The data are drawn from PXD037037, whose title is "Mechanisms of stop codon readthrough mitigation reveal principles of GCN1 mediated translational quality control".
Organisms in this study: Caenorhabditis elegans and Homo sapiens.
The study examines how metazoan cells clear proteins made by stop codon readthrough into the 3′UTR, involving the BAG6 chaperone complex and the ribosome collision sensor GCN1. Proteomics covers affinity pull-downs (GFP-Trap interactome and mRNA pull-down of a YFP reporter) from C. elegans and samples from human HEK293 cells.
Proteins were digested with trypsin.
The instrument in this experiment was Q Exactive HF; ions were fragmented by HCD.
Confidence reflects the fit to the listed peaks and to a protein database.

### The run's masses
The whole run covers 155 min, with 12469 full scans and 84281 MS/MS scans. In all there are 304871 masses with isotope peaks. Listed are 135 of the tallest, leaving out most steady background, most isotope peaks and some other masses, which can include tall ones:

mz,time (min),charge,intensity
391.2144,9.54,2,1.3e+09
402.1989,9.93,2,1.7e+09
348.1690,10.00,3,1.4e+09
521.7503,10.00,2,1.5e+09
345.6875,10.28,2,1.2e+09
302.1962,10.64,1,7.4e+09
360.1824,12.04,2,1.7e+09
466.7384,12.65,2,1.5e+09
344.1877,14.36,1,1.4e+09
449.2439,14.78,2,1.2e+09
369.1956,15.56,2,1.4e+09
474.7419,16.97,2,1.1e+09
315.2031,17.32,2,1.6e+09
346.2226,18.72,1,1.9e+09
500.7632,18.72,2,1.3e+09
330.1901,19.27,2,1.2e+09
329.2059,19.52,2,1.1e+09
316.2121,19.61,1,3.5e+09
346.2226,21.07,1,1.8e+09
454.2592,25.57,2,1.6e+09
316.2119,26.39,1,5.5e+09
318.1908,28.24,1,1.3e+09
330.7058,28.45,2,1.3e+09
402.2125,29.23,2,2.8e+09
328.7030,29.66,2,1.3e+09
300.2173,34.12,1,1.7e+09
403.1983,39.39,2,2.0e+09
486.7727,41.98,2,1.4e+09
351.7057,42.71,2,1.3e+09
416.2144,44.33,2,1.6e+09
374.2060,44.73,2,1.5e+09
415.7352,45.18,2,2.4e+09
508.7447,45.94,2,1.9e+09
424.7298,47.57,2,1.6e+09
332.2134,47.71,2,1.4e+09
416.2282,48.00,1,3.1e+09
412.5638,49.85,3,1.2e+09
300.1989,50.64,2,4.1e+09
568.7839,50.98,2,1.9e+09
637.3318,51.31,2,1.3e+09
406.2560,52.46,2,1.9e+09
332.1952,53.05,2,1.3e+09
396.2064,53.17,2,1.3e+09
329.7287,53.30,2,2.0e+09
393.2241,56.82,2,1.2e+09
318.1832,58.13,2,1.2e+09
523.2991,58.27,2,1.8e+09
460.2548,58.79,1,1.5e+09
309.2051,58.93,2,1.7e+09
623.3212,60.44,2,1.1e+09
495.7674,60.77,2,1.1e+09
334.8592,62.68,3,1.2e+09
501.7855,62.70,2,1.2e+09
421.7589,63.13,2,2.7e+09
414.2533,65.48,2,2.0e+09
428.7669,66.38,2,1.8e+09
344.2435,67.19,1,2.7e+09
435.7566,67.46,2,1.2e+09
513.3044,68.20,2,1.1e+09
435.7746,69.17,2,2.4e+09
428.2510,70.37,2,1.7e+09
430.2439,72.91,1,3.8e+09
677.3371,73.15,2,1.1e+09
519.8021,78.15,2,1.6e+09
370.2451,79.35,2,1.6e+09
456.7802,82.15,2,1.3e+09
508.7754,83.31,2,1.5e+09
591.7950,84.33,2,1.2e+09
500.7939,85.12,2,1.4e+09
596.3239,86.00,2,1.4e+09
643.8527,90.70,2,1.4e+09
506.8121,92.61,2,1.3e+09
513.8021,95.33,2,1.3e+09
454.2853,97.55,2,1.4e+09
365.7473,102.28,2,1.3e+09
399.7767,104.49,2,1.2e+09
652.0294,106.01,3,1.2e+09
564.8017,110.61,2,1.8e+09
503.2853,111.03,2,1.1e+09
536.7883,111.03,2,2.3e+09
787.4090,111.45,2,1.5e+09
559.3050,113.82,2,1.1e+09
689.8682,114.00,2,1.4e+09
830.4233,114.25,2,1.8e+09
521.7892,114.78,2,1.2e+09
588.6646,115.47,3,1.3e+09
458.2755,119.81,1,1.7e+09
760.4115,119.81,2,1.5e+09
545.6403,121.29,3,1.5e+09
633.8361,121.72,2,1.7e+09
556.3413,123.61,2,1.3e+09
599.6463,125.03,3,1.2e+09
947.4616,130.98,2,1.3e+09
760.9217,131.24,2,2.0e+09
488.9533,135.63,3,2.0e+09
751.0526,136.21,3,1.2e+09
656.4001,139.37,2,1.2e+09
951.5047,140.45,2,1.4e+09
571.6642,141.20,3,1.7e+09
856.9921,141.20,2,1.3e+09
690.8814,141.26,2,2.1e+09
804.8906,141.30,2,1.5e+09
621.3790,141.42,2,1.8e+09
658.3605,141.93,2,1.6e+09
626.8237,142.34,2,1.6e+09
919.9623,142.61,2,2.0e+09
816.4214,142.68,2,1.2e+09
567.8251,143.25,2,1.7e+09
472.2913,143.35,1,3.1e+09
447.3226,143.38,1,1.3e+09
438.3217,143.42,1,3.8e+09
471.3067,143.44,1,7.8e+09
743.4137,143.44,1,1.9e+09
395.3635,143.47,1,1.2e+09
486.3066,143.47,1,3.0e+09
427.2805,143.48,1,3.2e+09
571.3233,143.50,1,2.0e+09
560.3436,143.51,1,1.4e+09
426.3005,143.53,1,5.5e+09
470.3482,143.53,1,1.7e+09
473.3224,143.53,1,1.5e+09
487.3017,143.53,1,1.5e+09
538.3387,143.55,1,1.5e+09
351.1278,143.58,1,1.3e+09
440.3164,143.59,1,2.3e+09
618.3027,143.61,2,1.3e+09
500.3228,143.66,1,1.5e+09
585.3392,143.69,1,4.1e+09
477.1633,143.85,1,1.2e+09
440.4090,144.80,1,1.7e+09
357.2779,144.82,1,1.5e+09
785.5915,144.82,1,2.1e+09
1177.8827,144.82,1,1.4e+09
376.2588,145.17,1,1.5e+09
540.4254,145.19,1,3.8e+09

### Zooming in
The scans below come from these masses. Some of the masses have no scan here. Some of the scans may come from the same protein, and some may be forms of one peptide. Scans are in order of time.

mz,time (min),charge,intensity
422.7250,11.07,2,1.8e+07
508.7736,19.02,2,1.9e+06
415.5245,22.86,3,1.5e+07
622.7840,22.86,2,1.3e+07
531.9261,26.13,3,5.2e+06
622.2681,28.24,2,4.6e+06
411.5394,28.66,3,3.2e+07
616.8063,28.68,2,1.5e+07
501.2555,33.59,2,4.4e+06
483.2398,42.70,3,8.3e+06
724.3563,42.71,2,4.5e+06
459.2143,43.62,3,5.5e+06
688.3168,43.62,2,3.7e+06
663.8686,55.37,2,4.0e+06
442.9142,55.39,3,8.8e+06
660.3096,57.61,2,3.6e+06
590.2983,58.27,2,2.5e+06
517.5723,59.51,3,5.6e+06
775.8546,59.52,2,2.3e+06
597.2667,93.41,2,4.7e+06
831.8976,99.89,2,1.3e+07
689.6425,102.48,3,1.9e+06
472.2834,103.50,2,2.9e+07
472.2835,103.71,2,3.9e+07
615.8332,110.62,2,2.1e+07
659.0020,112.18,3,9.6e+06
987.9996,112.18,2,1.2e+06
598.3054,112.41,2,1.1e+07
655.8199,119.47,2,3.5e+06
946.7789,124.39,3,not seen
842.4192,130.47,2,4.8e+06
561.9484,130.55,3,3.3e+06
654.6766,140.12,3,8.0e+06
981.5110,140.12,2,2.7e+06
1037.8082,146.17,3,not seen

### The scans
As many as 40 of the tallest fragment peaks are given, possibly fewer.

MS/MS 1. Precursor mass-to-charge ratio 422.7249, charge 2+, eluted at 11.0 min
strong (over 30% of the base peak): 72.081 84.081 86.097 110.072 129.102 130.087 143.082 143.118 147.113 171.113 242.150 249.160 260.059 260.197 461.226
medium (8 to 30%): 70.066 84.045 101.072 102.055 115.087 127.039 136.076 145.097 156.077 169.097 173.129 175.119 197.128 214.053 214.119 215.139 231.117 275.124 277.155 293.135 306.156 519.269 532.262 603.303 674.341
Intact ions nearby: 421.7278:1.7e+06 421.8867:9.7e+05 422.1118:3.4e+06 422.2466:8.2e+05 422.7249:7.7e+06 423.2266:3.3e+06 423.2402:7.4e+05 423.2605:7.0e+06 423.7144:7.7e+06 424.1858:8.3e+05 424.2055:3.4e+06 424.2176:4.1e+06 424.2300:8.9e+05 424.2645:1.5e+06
Sequence: VAAEPMAR
ID confidence: fairly high
Lower-ranked matches: none close
Interpreted peaks: immonium V = 72.08; b2 = 171.11; a2 = 143.12; b3 = 242.15; y1 = 175.12; immonium E-H2O = 84.05; immonium P = 70.07; immonium E = 102.06

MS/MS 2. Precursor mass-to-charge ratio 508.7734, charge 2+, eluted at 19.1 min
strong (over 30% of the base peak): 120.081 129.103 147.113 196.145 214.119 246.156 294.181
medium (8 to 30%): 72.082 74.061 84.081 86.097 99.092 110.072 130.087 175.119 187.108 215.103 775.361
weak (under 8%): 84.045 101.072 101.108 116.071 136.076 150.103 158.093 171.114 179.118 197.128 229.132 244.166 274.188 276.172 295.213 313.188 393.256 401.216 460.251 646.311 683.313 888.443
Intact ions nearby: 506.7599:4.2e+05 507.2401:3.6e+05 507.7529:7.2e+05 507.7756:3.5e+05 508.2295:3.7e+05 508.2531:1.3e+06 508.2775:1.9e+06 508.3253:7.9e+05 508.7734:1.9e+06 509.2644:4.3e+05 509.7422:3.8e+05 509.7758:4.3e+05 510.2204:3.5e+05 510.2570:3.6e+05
Sequence: KLEADGEVR
ID confidence: fairly high
Lower-ranked matches: none close
Interpreted peaks: immonium K-NH3 = 84.08; y1 = 175.12; immonium V = 72.08; immonium L/I = 86.10; y7 = 775.36; y8 = 888.44; a1 = 101.11; y4 = 460.25; y2 = 274.19; y1-NH3 = 158.09; immonium E-H2O = 84.05; y6 = 646.31

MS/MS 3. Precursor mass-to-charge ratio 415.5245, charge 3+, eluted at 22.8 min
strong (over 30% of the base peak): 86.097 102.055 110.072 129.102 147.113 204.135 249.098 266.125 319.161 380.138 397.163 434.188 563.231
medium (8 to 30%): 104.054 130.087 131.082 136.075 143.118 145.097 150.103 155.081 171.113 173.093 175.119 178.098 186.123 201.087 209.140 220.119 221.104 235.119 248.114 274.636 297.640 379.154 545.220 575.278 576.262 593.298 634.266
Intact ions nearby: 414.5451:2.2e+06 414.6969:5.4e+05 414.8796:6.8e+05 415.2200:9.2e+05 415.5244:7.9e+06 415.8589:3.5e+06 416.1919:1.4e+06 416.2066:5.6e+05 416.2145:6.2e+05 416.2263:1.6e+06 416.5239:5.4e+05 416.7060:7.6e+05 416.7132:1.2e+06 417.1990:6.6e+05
Sequence: QHMLTAEDDGK
ID confidence: high
Lower-ranked matches: none close
Interpreted peaks: y2 = 204.14; b2-NH3 = 249.10; immonium L/I = 86.10; y1-H2O = 129.10; b3 = 397.16; y1 = 147.11; immonium H = 110.07; b3-NH3 = 380.14; y3 = 319.16; b2 = 266.13; y4 = 434.19; y5 = 563.23; immonium E = 102.06; b2-H2O = 248.11; y6 = 634.27; y1-NH3 = 130.09; y5-H2O = 545.22; internal TA = 173.09; y2-H2O = 186.12; internal TA-CO = 145.10; b3-H2O = 379.15; immonium M = 104.05; internal TA-H2O = 155.08; internal AE = 201.09; b5-NH3++ = 297.64

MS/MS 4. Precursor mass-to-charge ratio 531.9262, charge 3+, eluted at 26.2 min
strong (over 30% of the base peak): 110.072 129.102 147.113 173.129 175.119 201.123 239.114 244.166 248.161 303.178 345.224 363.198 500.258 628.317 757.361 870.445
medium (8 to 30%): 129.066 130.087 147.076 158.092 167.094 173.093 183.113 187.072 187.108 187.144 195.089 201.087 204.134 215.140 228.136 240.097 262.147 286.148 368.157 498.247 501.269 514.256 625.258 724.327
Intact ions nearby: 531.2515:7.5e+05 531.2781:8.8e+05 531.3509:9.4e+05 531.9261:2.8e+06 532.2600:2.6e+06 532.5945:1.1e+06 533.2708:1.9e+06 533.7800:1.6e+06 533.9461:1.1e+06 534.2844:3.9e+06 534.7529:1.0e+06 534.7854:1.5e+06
Sequence: THEEQVLEQHTSR
ID confidence: high
Lower-ranked matches: none close
Interpreted peaks: y1 = 175.12; immonium H = 110.07; b2 = 239.11; y6 = 757.36; y4 = 500.26; y3 = 363.20; y5 = 628.32; y7 = 870.45; b5 = 625.26; b6 = 724.33; b3 = 368.16; y12+++ = 498.25; y1-NH3 = 158.09; internal QV = 228.14; b4-H2O++ = 240.10

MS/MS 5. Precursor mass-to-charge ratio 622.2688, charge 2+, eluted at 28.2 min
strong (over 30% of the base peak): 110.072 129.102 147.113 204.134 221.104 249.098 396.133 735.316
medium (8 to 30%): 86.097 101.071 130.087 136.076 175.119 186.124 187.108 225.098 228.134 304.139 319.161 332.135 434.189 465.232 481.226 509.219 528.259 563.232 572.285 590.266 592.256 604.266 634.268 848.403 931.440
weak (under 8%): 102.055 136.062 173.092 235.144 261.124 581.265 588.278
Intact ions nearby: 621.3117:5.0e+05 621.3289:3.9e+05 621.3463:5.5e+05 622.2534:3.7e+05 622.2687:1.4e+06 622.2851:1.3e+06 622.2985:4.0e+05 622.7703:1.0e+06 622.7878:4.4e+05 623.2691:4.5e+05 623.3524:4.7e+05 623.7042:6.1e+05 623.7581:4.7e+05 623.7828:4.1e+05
Against scan 3, the neutral mass is about 1.03 Da lighter. Recurring here: scan 3's y1, y2, y3, y4, y5 and y6. Shifted by that mass: that scan's b3 to 396.13.
Sequence: [-17.0265]-QHM[+15.9949]LTAEDDGK
ID confidence: high
Lower-ranked matches: none close
Interpreted peaks: b2 = 249.10; b3 = 396.13; y2 = 204.13; a2 = 221.10; immonium H = 110.07; y1-H2O = 129.10; y7 = 735.32; y1 = 147.11; y3 = 319.16; y6 = 634.27; b3-CH4SO = 332.14; y8 = 848.40; y1-NH3 = 130.09; immonium L/I = 86.10; y4 = 434.19; y9-CH4SO = 931.44; b4 = 509.22; b5-H2O = 592.26; p-CH4SO++ = 590.27; a4 = 481.23; y2-NH3 = 187.11; y5 = 563.23; immonium Q = 101.07; y2-H2O = 186.12; internal TA = 173.09; immonium E = 102.06

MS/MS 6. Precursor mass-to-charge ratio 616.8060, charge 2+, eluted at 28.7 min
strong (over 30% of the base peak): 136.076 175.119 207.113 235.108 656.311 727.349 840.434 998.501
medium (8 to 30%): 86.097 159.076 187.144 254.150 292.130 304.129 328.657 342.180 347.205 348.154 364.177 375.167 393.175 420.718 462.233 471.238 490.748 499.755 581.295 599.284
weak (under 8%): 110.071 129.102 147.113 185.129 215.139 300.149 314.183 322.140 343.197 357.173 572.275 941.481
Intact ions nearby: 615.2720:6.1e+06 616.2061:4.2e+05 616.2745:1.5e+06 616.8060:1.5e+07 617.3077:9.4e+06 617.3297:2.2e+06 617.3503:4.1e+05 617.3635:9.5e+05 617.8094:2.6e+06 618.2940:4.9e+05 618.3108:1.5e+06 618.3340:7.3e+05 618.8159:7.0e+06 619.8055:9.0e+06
Sequence: AYGTLAGHDATR
ID confidence: high
Lower-ranked matches: none close
Interpreted peaks: a2 = 207.11; y7 = 727.35; immonium Y = 136.08; y6 = 656.31; y10 = 998.50; b2 = 235.11; y8 = 840.43; y1 = 175.12; y3 = 347.21; immonium L/I = 86.10; y8++ = 420.72; b4-H2O = 375.17; y10++ = 499.76; y7++ = 364.18; y5 = 599.28; y4 = 462.23; b3 = 292.13; y9++ = 471.24; b4 = 393.18; y10-H2O++ = 490.75; internal TL-CO = 187.14; internal YGT-H2O = 304.13; internal GT = 159.08; y6++ = 328.66; immonium H = 110.07; internal YGT = 322.14; internal TL = 215.14; internal LA = 185.13; y11-H2O++ = 572.28; y9 = 941.48; internal GTLA = 343.20

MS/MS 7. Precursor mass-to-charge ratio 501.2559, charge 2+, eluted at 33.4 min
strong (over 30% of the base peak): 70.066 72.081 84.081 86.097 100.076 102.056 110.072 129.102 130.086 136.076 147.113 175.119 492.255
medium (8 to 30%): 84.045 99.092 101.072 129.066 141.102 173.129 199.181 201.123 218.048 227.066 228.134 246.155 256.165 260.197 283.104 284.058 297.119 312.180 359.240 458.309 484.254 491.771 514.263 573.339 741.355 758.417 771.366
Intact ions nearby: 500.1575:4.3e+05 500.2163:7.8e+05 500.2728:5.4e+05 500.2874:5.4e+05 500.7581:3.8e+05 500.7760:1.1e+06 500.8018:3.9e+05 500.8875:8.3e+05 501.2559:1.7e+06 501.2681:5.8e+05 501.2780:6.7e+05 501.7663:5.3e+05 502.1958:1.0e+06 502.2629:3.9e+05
Sequence: QDGQDVLAR
ID confidence: high
Lower-ranked matches: none close
Interpreted peaks: immonium L/I = 86.10; y1 = 175.12; immonium V = 72.08; p-H2O++ = 492.26; immonium Q-NH3 = 84.05; a1 = 101.07; y3 = 359.24; y5 = 573.34; y4 = 458.31; y7 = 758.42; y2 = 246.16; b2-NH3 = 227.07; b3-H2O = 283.10

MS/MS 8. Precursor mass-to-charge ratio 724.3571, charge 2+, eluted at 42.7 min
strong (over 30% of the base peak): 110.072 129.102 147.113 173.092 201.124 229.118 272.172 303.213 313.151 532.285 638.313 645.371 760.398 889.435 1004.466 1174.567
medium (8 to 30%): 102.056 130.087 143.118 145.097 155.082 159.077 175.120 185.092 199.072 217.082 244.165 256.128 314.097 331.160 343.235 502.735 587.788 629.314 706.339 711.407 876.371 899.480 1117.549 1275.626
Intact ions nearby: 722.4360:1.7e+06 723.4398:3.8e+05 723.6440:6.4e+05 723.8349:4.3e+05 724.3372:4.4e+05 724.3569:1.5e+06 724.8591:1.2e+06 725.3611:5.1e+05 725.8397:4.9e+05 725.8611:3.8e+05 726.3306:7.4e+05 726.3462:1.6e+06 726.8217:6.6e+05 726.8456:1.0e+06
Sequence: ATTGIDEDLGGDRK
ID confidence: high
Lower-ranked matches: none close
Interpreted peaks: y9 = 1004.47; y6 = 645.37; internal ID = 229.12; y1 = 147.11; y1-H2O = 129.10; y11 = 1174.57; y5 = 532.29; y12++ = 638.31; b2 = 173.09; y7 = 760.40; b4-H2O = 313.15; y2 = 303.21; y8 = 889.44; internal ID-CO = 201.12; b3-H2O = 256.13; b4 = 331.16; a2 = 145.10; y12 = 1275.63; immonium E = 102.06; y11++ = 587.79; b2-H2O = 155.08; y1-NH3 = 130.09; y12-H2O++ = 629.31; y10 = 1117.55; internal TG = 159.08; y9++ = 502.74

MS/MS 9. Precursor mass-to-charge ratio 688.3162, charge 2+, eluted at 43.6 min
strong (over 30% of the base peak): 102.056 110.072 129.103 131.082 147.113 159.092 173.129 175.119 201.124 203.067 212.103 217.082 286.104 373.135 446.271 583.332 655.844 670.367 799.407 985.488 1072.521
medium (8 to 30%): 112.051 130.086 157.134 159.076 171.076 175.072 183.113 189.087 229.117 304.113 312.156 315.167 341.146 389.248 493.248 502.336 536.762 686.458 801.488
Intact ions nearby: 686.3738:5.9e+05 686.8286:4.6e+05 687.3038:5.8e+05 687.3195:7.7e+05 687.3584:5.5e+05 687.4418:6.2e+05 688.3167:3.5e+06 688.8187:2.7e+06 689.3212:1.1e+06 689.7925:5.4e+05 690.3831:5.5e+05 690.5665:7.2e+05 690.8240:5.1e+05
Sequence: SDTSWESHSAIR
ID confidence: high
Lower-ranked matches: none close
Interpreted peaks: y7 = 799.41; y6 = 670.37; y1 = 175.12; b2 = 203.07; y8 = 985.49; immonium W = 159.09; y9 = 1072.52; y4 = 446.27; internal SA-CO = 131.08; immonium E = 102.06; y5 = 583.33; b4-H2O = 373.14; internal DT = 217.08; immonium H = 110.07; b3-H2O = 286.10; y8++ = 493.25; internal SA = 159.08; internal TS-H2O = 171.08; y9++ = 536.76; internal TS = 189.09; b3 = 304.11; a2 = 175.07

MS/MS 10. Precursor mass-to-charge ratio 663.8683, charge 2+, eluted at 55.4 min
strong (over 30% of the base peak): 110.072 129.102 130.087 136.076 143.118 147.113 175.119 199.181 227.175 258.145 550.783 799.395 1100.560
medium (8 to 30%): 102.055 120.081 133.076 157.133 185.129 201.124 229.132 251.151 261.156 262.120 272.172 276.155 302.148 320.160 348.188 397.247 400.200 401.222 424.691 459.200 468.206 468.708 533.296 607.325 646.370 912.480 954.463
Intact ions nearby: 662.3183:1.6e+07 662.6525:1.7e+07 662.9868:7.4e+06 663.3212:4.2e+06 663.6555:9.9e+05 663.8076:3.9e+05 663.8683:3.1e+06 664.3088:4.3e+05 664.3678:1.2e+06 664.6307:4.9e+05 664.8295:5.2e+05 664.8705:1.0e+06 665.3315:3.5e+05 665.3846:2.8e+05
Sequence: LLSTLHETGVEK
ID confidence: high
Lower-ranked matches: none close
Interpreted peaks: a2 = 199.18; y1-H2O = 129.10; immonium H = 110.07; y1 = 147.11; y10 = 1100.56; y7 = 799.40; b2 = 227.18; y1-NH3 = 130.09; y10++ = 550.78; y2-H2O = 258.15; y5 = 533.30; y7++ = 400.20; y11++ = 607.33; y2 = 276.16; internal LS = 201.12; b4-H2O = 397.25; immonium E = 102.06; y8 = 912.48; internal LH = 251.15

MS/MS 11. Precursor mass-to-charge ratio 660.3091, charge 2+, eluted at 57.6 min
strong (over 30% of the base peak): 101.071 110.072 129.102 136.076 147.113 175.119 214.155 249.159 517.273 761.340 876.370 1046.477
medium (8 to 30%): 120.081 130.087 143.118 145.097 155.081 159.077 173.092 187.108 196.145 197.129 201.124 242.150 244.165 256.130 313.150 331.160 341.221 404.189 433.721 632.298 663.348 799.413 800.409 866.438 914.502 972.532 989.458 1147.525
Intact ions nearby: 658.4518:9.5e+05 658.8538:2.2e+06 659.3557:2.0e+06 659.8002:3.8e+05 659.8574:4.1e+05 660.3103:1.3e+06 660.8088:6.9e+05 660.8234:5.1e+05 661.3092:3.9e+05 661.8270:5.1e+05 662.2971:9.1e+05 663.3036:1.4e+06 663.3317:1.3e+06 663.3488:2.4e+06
Relative to scan 8, the neutral mass is about 128.10 Da lighter. Shared peaks include that scan's b2 and b4. Moved by the same mass: that scan's y2 to 175.12 (y1 here), y5 to 404.19 (y4 here), y6 to 517.27 (y5 here), y7 to 632.30 (y6 here), y8 to 761.34 (y7 here).
Sequence: ATTGIDEDLGGDR
ID confidence: high
Lower-ranked matches: none close
Interpreted peaks: y8 = 876.37; y1 = 175.12; y5 = 517.27; y10 = 1046.48; y7 = 761.34; y4 = 404.19; b2 = 173.09; a2 = 145.10; y11 = 1147.53; y6 = 632.30; y9 = 989.46; b4-H2O = 313.15; b3-H2O = 256.13; b2-H2O = 155.08; b4 = 331.16; internal TG = 159.08

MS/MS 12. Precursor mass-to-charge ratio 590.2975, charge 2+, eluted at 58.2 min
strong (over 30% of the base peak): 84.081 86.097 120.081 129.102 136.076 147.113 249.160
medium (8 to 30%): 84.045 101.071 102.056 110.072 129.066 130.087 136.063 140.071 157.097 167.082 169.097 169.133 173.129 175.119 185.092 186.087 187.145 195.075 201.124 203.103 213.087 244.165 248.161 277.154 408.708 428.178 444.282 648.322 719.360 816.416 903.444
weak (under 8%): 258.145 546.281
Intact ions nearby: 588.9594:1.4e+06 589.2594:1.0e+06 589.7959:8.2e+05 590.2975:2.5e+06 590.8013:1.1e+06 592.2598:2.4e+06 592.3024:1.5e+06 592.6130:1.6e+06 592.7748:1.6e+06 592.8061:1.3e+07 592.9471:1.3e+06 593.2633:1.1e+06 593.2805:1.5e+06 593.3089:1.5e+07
Sequence: YLSPASGDIEK
ID confidence: high
Lower-ranked matches: none close
Interpreted peaks: immonium Y = 136.08; a2 = 249.16; immonium L/I = 86.10; y1 = 147.11; y1-H2O = 129.10; immonium K-NH3 = 84.08; immonium E = 102.06; internal LS-CO = 173.13; b2 = 277.15; y8 = 816.42; y8++ = 408.71; internal SP = 185.09; y1-NH3 = 130.09; y9 = 903.44; internal LS = 201.12; immonium E-H2O = 84.05; y6 = 648.32; y7 = 719.36; internal PA = 169.10; internal SP-H2O = 167.08; internal SP-CO = 157.10; internal PASGD = 428.18; y2-H2O = 258.15

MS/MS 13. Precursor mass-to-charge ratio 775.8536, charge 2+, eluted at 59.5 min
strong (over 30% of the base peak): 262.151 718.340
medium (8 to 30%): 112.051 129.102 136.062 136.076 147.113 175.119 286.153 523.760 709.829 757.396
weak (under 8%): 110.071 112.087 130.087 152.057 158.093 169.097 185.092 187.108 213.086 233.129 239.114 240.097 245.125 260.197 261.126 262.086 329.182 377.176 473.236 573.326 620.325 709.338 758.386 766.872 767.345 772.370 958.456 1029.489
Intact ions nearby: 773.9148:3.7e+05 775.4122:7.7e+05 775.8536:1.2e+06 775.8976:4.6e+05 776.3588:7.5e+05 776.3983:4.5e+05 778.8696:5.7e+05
Sequence: DPYEAWTDRQNR
ID confidence: fairly high
Lower-ranked matches: none close
Interpreted peaks: y11++ = 718.34; y1 = 175.12; y8++ = 523.76; y11-NH3++ = 709.83; immonium Y = 136.08; y11-H2O++ = 709.34; b2 = 213.09; y4 = 573.33; a2 = 185.09; p-NH3++ = 767.35; y8-NH3 = 1029.49; y7-NH3 = 958.46; immonium R-NH3 = 112.09; y6-NH3 = 772.37; y1-NH3 = 158.09

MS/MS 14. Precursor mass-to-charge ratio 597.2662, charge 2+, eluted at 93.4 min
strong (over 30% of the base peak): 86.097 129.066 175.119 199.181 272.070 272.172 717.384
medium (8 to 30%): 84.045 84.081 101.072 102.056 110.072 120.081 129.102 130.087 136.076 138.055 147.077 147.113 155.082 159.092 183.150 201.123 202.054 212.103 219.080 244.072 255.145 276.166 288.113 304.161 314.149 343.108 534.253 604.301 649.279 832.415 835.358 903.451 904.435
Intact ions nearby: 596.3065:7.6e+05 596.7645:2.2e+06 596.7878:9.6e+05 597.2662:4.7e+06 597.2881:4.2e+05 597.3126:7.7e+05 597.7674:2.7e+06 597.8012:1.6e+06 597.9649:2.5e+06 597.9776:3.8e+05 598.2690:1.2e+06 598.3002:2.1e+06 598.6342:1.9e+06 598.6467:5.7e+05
Sequence: no reliable match

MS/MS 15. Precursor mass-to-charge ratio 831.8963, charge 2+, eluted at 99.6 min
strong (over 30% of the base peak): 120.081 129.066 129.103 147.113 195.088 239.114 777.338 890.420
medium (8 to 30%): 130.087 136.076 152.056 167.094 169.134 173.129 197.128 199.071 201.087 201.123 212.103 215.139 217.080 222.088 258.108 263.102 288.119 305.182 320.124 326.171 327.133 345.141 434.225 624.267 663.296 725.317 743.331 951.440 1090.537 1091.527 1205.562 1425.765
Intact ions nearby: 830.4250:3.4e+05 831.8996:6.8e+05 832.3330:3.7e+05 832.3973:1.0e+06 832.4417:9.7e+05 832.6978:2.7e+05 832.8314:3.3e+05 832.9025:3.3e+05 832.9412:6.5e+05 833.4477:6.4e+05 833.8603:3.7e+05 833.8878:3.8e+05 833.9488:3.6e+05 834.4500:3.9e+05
Sequence: GAESLDSIINGGDEGTK
ID confidence: high
Lower-ranked matches: none close
Interpreted peaks: y9 = 890.42; y1 = 147.11; y8 = 777.34; y1-H2O = 129.10; b2 = 129.07; y12 = 1205.56; y7 = 663.30; y1-NH3 = 130.09; y4 = 434.23; b3 = 258.11; internal AES = 288.12; y11 = 1090.54; b4 = 345.14; y3 = 305.18; b4-H2O = 327.13

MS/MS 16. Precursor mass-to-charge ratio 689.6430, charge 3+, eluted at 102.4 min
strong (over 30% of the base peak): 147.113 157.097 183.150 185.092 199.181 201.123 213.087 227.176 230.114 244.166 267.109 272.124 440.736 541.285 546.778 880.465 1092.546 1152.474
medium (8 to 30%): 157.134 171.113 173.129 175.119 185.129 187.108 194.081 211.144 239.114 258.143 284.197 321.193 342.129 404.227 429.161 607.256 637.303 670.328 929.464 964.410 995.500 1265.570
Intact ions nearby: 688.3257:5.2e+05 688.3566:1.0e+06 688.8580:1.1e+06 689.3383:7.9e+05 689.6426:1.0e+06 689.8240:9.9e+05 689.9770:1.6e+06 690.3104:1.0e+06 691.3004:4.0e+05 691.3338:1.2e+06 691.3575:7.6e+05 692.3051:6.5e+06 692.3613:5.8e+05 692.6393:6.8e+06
Sequence: SPEDYGYYPDPLEHATGR
ID confidence: high
Lower-ranked matches: none close
Interpreted peaks: y8++ = 440.74; internal ATG = 230.11; y8 = 880.47; y10 = 1092.55; a2 = 157.10; b2 = 185.09; y5 = 541.29; y10++ = 546.78; y1 = 175.12; y6 = 670.33; internal PED = 342.13; b4 = 429.16; y4 = 404.23; y9 = 995.50

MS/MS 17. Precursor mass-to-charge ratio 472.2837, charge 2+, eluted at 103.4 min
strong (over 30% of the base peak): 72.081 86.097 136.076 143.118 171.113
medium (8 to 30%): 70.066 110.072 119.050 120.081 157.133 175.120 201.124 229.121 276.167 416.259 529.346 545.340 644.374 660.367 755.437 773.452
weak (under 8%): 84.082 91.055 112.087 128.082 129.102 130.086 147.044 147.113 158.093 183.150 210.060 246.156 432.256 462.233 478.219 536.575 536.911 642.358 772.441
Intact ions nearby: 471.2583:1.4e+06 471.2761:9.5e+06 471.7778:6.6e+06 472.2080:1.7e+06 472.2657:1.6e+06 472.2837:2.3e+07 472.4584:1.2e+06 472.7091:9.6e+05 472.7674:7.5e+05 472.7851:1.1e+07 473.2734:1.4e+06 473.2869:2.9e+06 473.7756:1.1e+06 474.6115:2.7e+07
Sequence: AVVELK[+58.0055]AR
ID confidence: medium
Lower-ranked matches: none close
Interpreted peaks: a2 = 143.12; immonium L/I = 86.10; b2 = 171.11; immonium V = 72.08; y1 = 175.12; y6 = 773.45; y4 = 545.34; internal VE-CO = 201.12; y6-H2O = 755.44; internal VE = 229.12; y3 = 432.26; y2 = 246.16; y1-NH3 = 158.09; immonium R-NH3 = 112.09

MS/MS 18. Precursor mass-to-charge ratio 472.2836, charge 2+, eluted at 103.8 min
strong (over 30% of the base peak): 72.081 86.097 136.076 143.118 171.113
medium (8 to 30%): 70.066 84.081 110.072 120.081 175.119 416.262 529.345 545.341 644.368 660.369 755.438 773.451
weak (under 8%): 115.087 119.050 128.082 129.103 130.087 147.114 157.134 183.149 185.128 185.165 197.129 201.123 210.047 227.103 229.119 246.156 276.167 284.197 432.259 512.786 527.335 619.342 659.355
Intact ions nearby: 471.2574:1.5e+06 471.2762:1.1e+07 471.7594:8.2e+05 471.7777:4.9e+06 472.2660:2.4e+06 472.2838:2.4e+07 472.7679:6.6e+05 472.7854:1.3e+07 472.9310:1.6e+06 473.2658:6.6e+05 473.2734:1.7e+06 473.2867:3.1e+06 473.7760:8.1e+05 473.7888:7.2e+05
Sequence: AVVELK[+58.0055]AR
ID confidence: medium
Lower-ranked matches: none close
Interpreted peaks: a2 = 143.12; immonium L/I = 86.10; b2 = 171.11; immonium V = 72.08; y1 = 175.12; y6 = 773.45; y4 = 545.34; y6-H2O = 755.44; internal VE-CO = 201.12; internal VE = 229.12; y2 = 246.16; y3 = 432.26

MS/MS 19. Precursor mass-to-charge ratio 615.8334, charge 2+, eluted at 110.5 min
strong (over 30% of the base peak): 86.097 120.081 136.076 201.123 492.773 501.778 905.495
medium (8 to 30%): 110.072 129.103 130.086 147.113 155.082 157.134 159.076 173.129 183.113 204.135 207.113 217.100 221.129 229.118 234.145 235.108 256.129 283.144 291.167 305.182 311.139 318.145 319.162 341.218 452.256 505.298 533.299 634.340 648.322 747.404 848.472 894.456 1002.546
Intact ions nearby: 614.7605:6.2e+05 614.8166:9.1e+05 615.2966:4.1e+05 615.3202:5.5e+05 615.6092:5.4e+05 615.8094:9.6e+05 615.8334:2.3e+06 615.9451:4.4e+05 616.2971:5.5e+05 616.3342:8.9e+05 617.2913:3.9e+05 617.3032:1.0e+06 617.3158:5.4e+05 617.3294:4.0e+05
Sequence: DLPGTLETLGSK
ID confidence: high
Lower-ranked matches: none close
Interpreted peaks: a2 = 201.12; immonium L/I = 86.10; y10++ = 501.78; y9 = 905.50; y10-H2O++ = 492.77; y1 = 147.11; y1-H2O = 129.10; y2 = 234.15; internal PG = 155.08; y3 = 291.17; y10 = 1002.55; internal PGT = 256.13; y8 = 848.47; y6 = 634.34; y5 = 505.30; y1-NH3 = 130.09; b2 = 229.12; internal GT = 159.08

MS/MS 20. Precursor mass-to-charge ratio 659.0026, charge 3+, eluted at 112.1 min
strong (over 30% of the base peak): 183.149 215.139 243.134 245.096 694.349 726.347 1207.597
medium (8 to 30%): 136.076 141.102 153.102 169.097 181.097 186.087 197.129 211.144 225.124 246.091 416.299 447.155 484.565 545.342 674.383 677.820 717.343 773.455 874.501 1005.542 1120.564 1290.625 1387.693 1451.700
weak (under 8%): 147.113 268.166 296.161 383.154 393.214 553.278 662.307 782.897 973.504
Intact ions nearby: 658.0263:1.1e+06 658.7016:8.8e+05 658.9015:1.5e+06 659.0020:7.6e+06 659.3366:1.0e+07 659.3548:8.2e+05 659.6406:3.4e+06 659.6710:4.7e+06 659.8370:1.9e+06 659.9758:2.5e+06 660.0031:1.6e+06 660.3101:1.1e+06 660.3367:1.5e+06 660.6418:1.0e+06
Sequence: ELAPLPM[+15.9949]SDMTVEELRK
ID confidence: high
Lower-ranked matches: none close
Interpreted peaks: y12++ = 726.35; a2 = 215.14; internal PL-CO = 183.15; y12-CH4SO++ = 694.35; b2 = 243.13; y10 = 1207.60; internal PM[+15.9949] = 245.10; y5 = 674.38; internal AP = 169.10; y7 = 874.50; internal PM[+15.9949]SD = 447.16; y3 = 416.30; internal PL = 211.14; y6 = 773.46; y8 = 1005.54; b2-H2O = 225.12; y12-CH4SO = 1387.69; y4 = 545.34; y12-H2O++ = 717.34; y11++ = 677.82; internal AP-CO = 141.10; y9 = 1120.56; y12 = 1451.70; b3-H2O = 296.16; y1 = 147.11; b4-H2O = 393.21; y13++ = 782.90

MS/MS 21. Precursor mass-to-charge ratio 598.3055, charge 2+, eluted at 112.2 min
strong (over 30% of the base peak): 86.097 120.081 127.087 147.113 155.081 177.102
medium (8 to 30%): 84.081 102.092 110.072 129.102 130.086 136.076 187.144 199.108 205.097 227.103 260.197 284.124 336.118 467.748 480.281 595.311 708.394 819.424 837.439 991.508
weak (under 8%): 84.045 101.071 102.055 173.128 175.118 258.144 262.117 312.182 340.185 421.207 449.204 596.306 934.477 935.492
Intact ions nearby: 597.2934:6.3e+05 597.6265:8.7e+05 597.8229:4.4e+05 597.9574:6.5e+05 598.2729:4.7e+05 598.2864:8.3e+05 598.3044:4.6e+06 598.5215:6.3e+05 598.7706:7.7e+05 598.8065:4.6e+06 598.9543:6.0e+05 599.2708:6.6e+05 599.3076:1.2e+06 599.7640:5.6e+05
Sequence: GFGPEIDGYIK
ID confidence: high
Lower-ranked matches: none close
Interpreted peaks: immonium F = 120.08; a2 = 177.10; immonium L/I = 86.10; y1 = 147.11; internal GP-CO = 127.09; internal GP = 155.08; internal GPE = 284.12; b2 = 205.10; y1-H2O = 129.10; y5 = 595.31; y8++ = 467.75; y4 = 480.28; y6 = 708.39; y7 = 837.44; immonium Y = 136.08; internal PE = 227.10; y1-NH3 = 130.09; y2 = 260.20; immonium K-NH3 = 84.08; y9 = 991.51; internal DGY = 336.12; internal PE-CO = 199.11; y7-H2O = 819.42; internal IDGY = 449.20; internal PEI = 340.19; b3 = 262.12; immonium E = 102.06; immonium E-H2O = 84.05

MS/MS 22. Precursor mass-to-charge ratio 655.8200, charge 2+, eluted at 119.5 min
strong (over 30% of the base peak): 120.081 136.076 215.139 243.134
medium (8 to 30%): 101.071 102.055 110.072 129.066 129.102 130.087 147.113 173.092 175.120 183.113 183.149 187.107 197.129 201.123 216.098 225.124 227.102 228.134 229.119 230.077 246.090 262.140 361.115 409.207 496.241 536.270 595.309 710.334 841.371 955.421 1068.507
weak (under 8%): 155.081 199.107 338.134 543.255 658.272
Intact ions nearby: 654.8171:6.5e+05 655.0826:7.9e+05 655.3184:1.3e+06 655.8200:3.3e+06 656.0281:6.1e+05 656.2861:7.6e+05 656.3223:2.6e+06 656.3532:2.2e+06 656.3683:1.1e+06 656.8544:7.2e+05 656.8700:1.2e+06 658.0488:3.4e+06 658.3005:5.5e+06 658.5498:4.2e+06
Sequence: EIINMDVSFDK
ID confidence: high
Lower-ranked matches: none close
Interpreted peaks: a2 = 215.14; immonium F = 120.08; b2 = 243.13; y4 = 496.24; y1-H2O = 129.10; y1 = 147.11; a1 = 102.06; y8 = 955.42; internal IN = 228.13; y2 = 262.14; y1-NH3 = 130.09; y6 = 710.33; y5 = 595.31; y7 = 841.37; y9 = 1068.51; y3 = 409.21; internal NMD = 361.12; b2-H2O = 225.12; internal VS = 187.11; internal NM = 246.09

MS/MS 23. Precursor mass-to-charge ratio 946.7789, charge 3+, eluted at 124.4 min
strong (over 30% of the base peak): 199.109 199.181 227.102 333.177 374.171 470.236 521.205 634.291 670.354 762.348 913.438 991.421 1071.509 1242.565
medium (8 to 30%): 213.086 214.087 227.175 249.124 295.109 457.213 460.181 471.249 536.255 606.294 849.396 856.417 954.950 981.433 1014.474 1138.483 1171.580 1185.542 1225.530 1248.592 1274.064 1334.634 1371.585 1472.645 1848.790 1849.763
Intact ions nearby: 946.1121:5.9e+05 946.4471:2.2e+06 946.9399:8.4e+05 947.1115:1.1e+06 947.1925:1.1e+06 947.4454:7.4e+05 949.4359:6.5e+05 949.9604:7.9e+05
Sequence: IIPEFM[+15.9949]IQGGDFTEGNGTGGESIHGEK as its M+2 isotope
ID confidence: medium
Lower-ranked matches: IIP[+15.9949]EFMIQGGDFTEGNGTGGESIHGEK as its M+2 isotope (very low)
The site of the modification is ambiguous.
Interpreted peaks, taking the likeliest candidate: a2 = 199.18; y9 = 913.44; y4 = 470.24; internal PEFM[+15.9949] = 521.21; y3 = 333.18; internal PE = 227.10; internal PEFM[+15.9949]I = 634.29; y11 = 1071.51; internal PEFM[+15.9949]IQ = 762.35; y13 = 1242.57; internal PEF = 374.17; y6 = 670.35; internal PE-CO = 199.11; b2 = 227.18; y9++ = 457.21; y8 = 856.42; internal FM[+15.9949] = 295.11; y10 = 1014.47; y12 = 1185.54; y13-NH3 = 1225.53; y11++ = 536.26; y15 = 1472.65; y19 = 1848.79; internal FT = 249.12

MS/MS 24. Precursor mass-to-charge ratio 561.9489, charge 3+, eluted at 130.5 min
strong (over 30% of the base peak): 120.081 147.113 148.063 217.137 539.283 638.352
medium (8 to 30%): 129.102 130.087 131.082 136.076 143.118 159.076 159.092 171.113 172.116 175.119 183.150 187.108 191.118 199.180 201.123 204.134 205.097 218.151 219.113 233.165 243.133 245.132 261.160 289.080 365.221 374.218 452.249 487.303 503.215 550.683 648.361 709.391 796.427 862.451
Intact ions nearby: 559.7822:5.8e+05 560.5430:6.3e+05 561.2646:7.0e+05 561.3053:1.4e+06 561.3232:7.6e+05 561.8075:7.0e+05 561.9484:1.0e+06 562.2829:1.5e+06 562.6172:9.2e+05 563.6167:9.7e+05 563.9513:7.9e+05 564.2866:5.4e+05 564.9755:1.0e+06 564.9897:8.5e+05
Sequence: MLEEVGSAASAVSSFAK
ID confidence: high
Lower-ranked matches: none close
Interpreted peaks: immonium F = 120.08; a2 = 217.14; y5 = 539.28; y6 = 638.35; y1 = 147.11; y8 = 796.43; y1-H2O = 129.10; b2 = 245.13; y2 = 218.15; internal SA = 159.08; internal FA-CO = 191.12; y1-NH3 = 130.09; y7 = 709.39; y4 = 452.25; internal FA = 219.11; internal AV-CO = 143.12; internal SA-CO = 131.08; internal VS = 187.11; y3 = 365.22; y2-NH3 = 201.12; b4 = 503.22; internal LE = 243.13; internal AV = 171.11

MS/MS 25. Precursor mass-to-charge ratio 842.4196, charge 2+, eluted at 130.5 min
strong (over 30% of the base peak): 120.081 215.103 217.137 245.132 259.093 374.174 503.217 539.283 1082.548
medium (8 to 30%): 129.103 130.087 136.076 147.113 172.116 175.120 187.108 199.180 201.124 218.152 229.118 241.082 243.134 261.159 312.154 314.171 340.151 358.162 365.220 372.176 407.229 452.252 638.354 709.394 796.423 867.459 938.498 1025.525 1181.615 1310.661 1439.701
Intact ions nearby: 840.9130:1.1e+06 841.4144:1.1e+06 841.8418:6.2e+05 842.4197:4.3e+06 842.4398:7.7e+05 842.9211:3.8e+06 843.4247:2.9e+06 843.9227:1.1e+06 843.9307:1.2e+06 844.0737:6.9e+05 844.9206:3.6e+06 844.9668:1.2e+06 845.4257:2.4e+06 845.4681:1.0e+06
The same neutral mass as scan 24, at another charge and at about the same time. Recurring here: scan 24's y1, y2, y3, y4, y5, y6, y7 and y8.
Sequence: MLEEVGSAASAVSSFAK
ID confidence: high
Lower-ranked matches: none close
Interpreted peaks: a2 = 217.14; y12 = 1082.55; b2 = 245.13; b3 = 374.17; internal EE = 259.09; y5 = 539.28; b4 = 503.22; immonium F = 120.08; y9 = 867.46; y13 = 1181.62; internal VS = 187.11; y1 = 147.11; internal LE = 243.13; y8 = 796.42; internal EEV = 358.16; y10 = 938.50; y1-H2O = 129.10; internal LEE = 372.18; y4 = 452.25; y11 = 1025.53; y1-NH3 = 130.09; y7 = 709.39; internal EE-H2O = 241.08; y6 = 638.35; y14 = 1310.66; y2-NH3 = 201.12; internal EEV-H2O = 340.15; y2 = 218.15; y15 = 1439.70; y3 = 365.22; internal EV = 229.12

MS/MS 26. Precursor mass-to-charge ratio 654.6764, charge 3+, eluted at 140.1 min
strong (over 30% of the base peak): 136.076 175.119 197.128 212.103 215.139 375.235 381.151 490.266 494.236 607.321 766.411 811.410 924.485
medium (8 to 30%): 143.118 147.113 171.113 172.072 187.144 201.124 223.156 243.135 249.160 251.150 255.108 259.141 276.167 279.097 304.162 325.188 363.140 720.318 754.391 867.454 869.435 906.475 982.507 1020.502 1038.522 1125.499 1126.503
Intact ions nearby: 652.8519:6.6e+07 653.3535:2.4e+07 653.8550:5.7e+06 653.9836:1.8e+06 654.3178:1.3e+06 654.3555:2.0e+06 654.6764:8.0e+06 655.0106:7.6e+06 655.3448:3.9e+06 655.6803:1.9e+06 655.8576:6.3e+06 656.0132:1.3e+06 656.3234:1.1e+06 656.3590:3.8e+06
Sequence: NEHILFGLNGTIYDVTR
ID confidence: high
Lower-ranked matches: none close
Interpreted peaks: b3 = 381.15; y3 = 375.24; y6 = 766.41; b4 = 494.24; b7 = 811.41; y4 = 490.27; b8 = 924.49; y1 = 175.12; b5 = 607.32; immonium Y = 136.08; internal TI = 215.14; internal TI-H2O = 197.13; b3-H2O = 363.14; b6 = 754.39; y7 = 867.45; internal HI = 251.15; internal TI-CO = 187.14; internal GL-CO = 143.12; internal HI-CO = 223.16; b8-H2O = 906.48; y2 = 276.17; y2-NH3 = 259.14; internal GL = 171.11; y9-H2O = 1020.50; internal NG = 172.07; internal YD = 279.10; internal VT = 201.12; b5++ = 304.16

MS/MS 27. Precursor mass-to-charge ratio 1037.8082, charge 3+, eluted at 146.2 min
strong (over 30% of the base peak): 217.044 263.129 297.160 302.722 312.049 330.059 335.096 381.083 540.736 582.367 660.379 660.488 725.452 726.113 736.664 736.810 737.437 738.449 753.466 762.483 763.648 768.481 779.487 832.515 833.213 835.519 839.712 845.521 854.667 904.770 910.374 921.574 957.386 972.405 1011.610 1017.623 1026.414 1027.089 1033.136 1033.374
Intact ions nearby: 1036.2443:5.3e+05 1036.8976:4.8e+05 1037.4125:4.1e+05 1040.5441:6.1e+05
Sequence: unassigned

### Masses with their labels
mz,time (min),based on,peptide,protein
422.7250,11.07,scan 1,VAAEPMAR,bud-13
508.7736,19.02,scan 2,KLEADGEVR,Protein-tyrosine-phosphatase (Q95XJ2)
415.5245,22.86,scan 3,QHMLTAEDDGK,pud-1.2
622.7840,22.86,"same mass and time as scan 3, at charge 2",QHMLTAEDDGK,pud-1.2
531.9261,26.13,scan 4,THEEQVLEQHTSR,tag-322
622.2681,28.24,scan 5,[-17.0265]-QHM[+15.9949]LTAEDDGK,pud-1.2
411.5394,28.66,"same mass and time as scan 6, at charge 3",AYGTLAGHDATR,vem-1
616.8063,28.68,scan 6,AYGTLAGHDATR,vem-1
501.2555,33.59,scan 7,QDGQDVLAR,gars-1
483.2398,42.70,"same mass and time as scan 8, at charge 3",ATTGIDEDLGGDRK,Protein-tyrosine-phosphatase (Q95XJ2)
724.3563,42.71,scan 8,ATTGIDEDLGGDRK,Protein-tyrosine-phosphatase (Q95XJ2)
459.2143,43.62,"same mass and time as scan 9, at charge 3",SDTSWESHSAIR,Protein-tyrosine-phosphatase (Q95XJ2)
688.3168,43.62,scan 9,SDTSWESHSAIR,Protein-tyrosine-phosphatase (Q95XJ2)
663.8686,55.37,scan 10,LLSTLHETGVEK,hprt-1
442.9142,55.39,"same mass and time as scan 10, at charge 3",LLSTLHETGVEK,hprt-1
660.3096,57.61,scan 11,ATTGIDEDLGGDR,Protein-tyrosine-phosphatase (Q95XJ2)
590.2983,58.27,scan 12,YLSPASGDIEK,bud-13
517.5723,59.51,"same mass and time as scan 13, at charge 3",DPYEAWTDRQNR,ndub-8
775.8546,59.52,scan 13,DPYEAWTDRQNR,ndub-8
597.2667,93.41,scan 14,unknown,-
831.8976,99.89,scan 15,GAESLDSIINGGDEGTK,vem-1
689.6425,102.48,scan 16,SPEDYGYYPDPLEHATGR,cox-5b
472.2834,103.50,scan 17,AVVELK[+58.0055]AR (uncertain),"gars-1, if the peptide is right"
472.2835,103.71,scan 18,AVVELK[+58.0055]AR (uncertain),"gars-1, if the peptide is right"
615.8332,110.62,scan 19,DLPGTLETLGSK,Protein-tyrosine-phosphatase (Q95XJ2)
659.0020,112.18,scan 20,ELAPLPM[+15.9949]SDMTVEELRK,vem-1
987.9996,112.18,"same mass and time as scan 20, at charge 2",ELAPLPM[+15.9949]SDMTVEELRK,vem-1
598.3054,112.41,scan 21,GFGPEIDGYIK,Protein-tyrosine-phosphatase (Q95XJ2)
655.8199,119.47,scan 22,EIINMDVSFDK,Protein-tyrosine-phosphatase (Q95XJ2)
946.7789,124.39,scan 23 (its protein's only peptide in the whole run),IIPEFM[+15.9949]IQGGDFTEGNGTGGESIHGEK as its M+2 isotope (site uncertain),cyn-2 (rests on one peptide)
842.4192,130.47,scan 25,MLEEVGSAASAVSSFAK,Protein-tyrosine-phosphatase (Q95XJ2)
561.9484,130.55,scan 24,MLEEVGSAASAVSSFAK,Protein-tyrosine-phosphatase (Q95XJ2)
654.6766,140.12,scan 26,NEHILFGLNGTIYDVTR,vem-1
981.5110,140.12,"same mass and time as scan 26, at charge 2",NEHILFGLNGTIYDVTR,vem-1
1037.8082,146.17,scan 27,unknown,-

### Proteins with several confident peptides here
- Scans 1 and 12: 2 peptides of BUD13 homolog (bud-13, P30640). These scans cover residues 11-21 and 355-362 of its 458 residues.
- Scans 2, 8, 9, 11, 19, 21, 22, 24 and 25: 8 peptides of Protein-tyrosine-phosphatase (CELE_Y69A2AR.19, Q95XJ2). These scans cover residues 315-326, 329-340, 343-353, 691-707, 768-778, 1295-1303 and 1312-1325 of its 1338 residues.
- Scans 6, 15, 20 and 26: 4 peptides of Protein vem-1 (vem-1, Q7YZW5). These scans cover residues 41-57, 63-79, 89-100 and 164-180 of its 183 residues.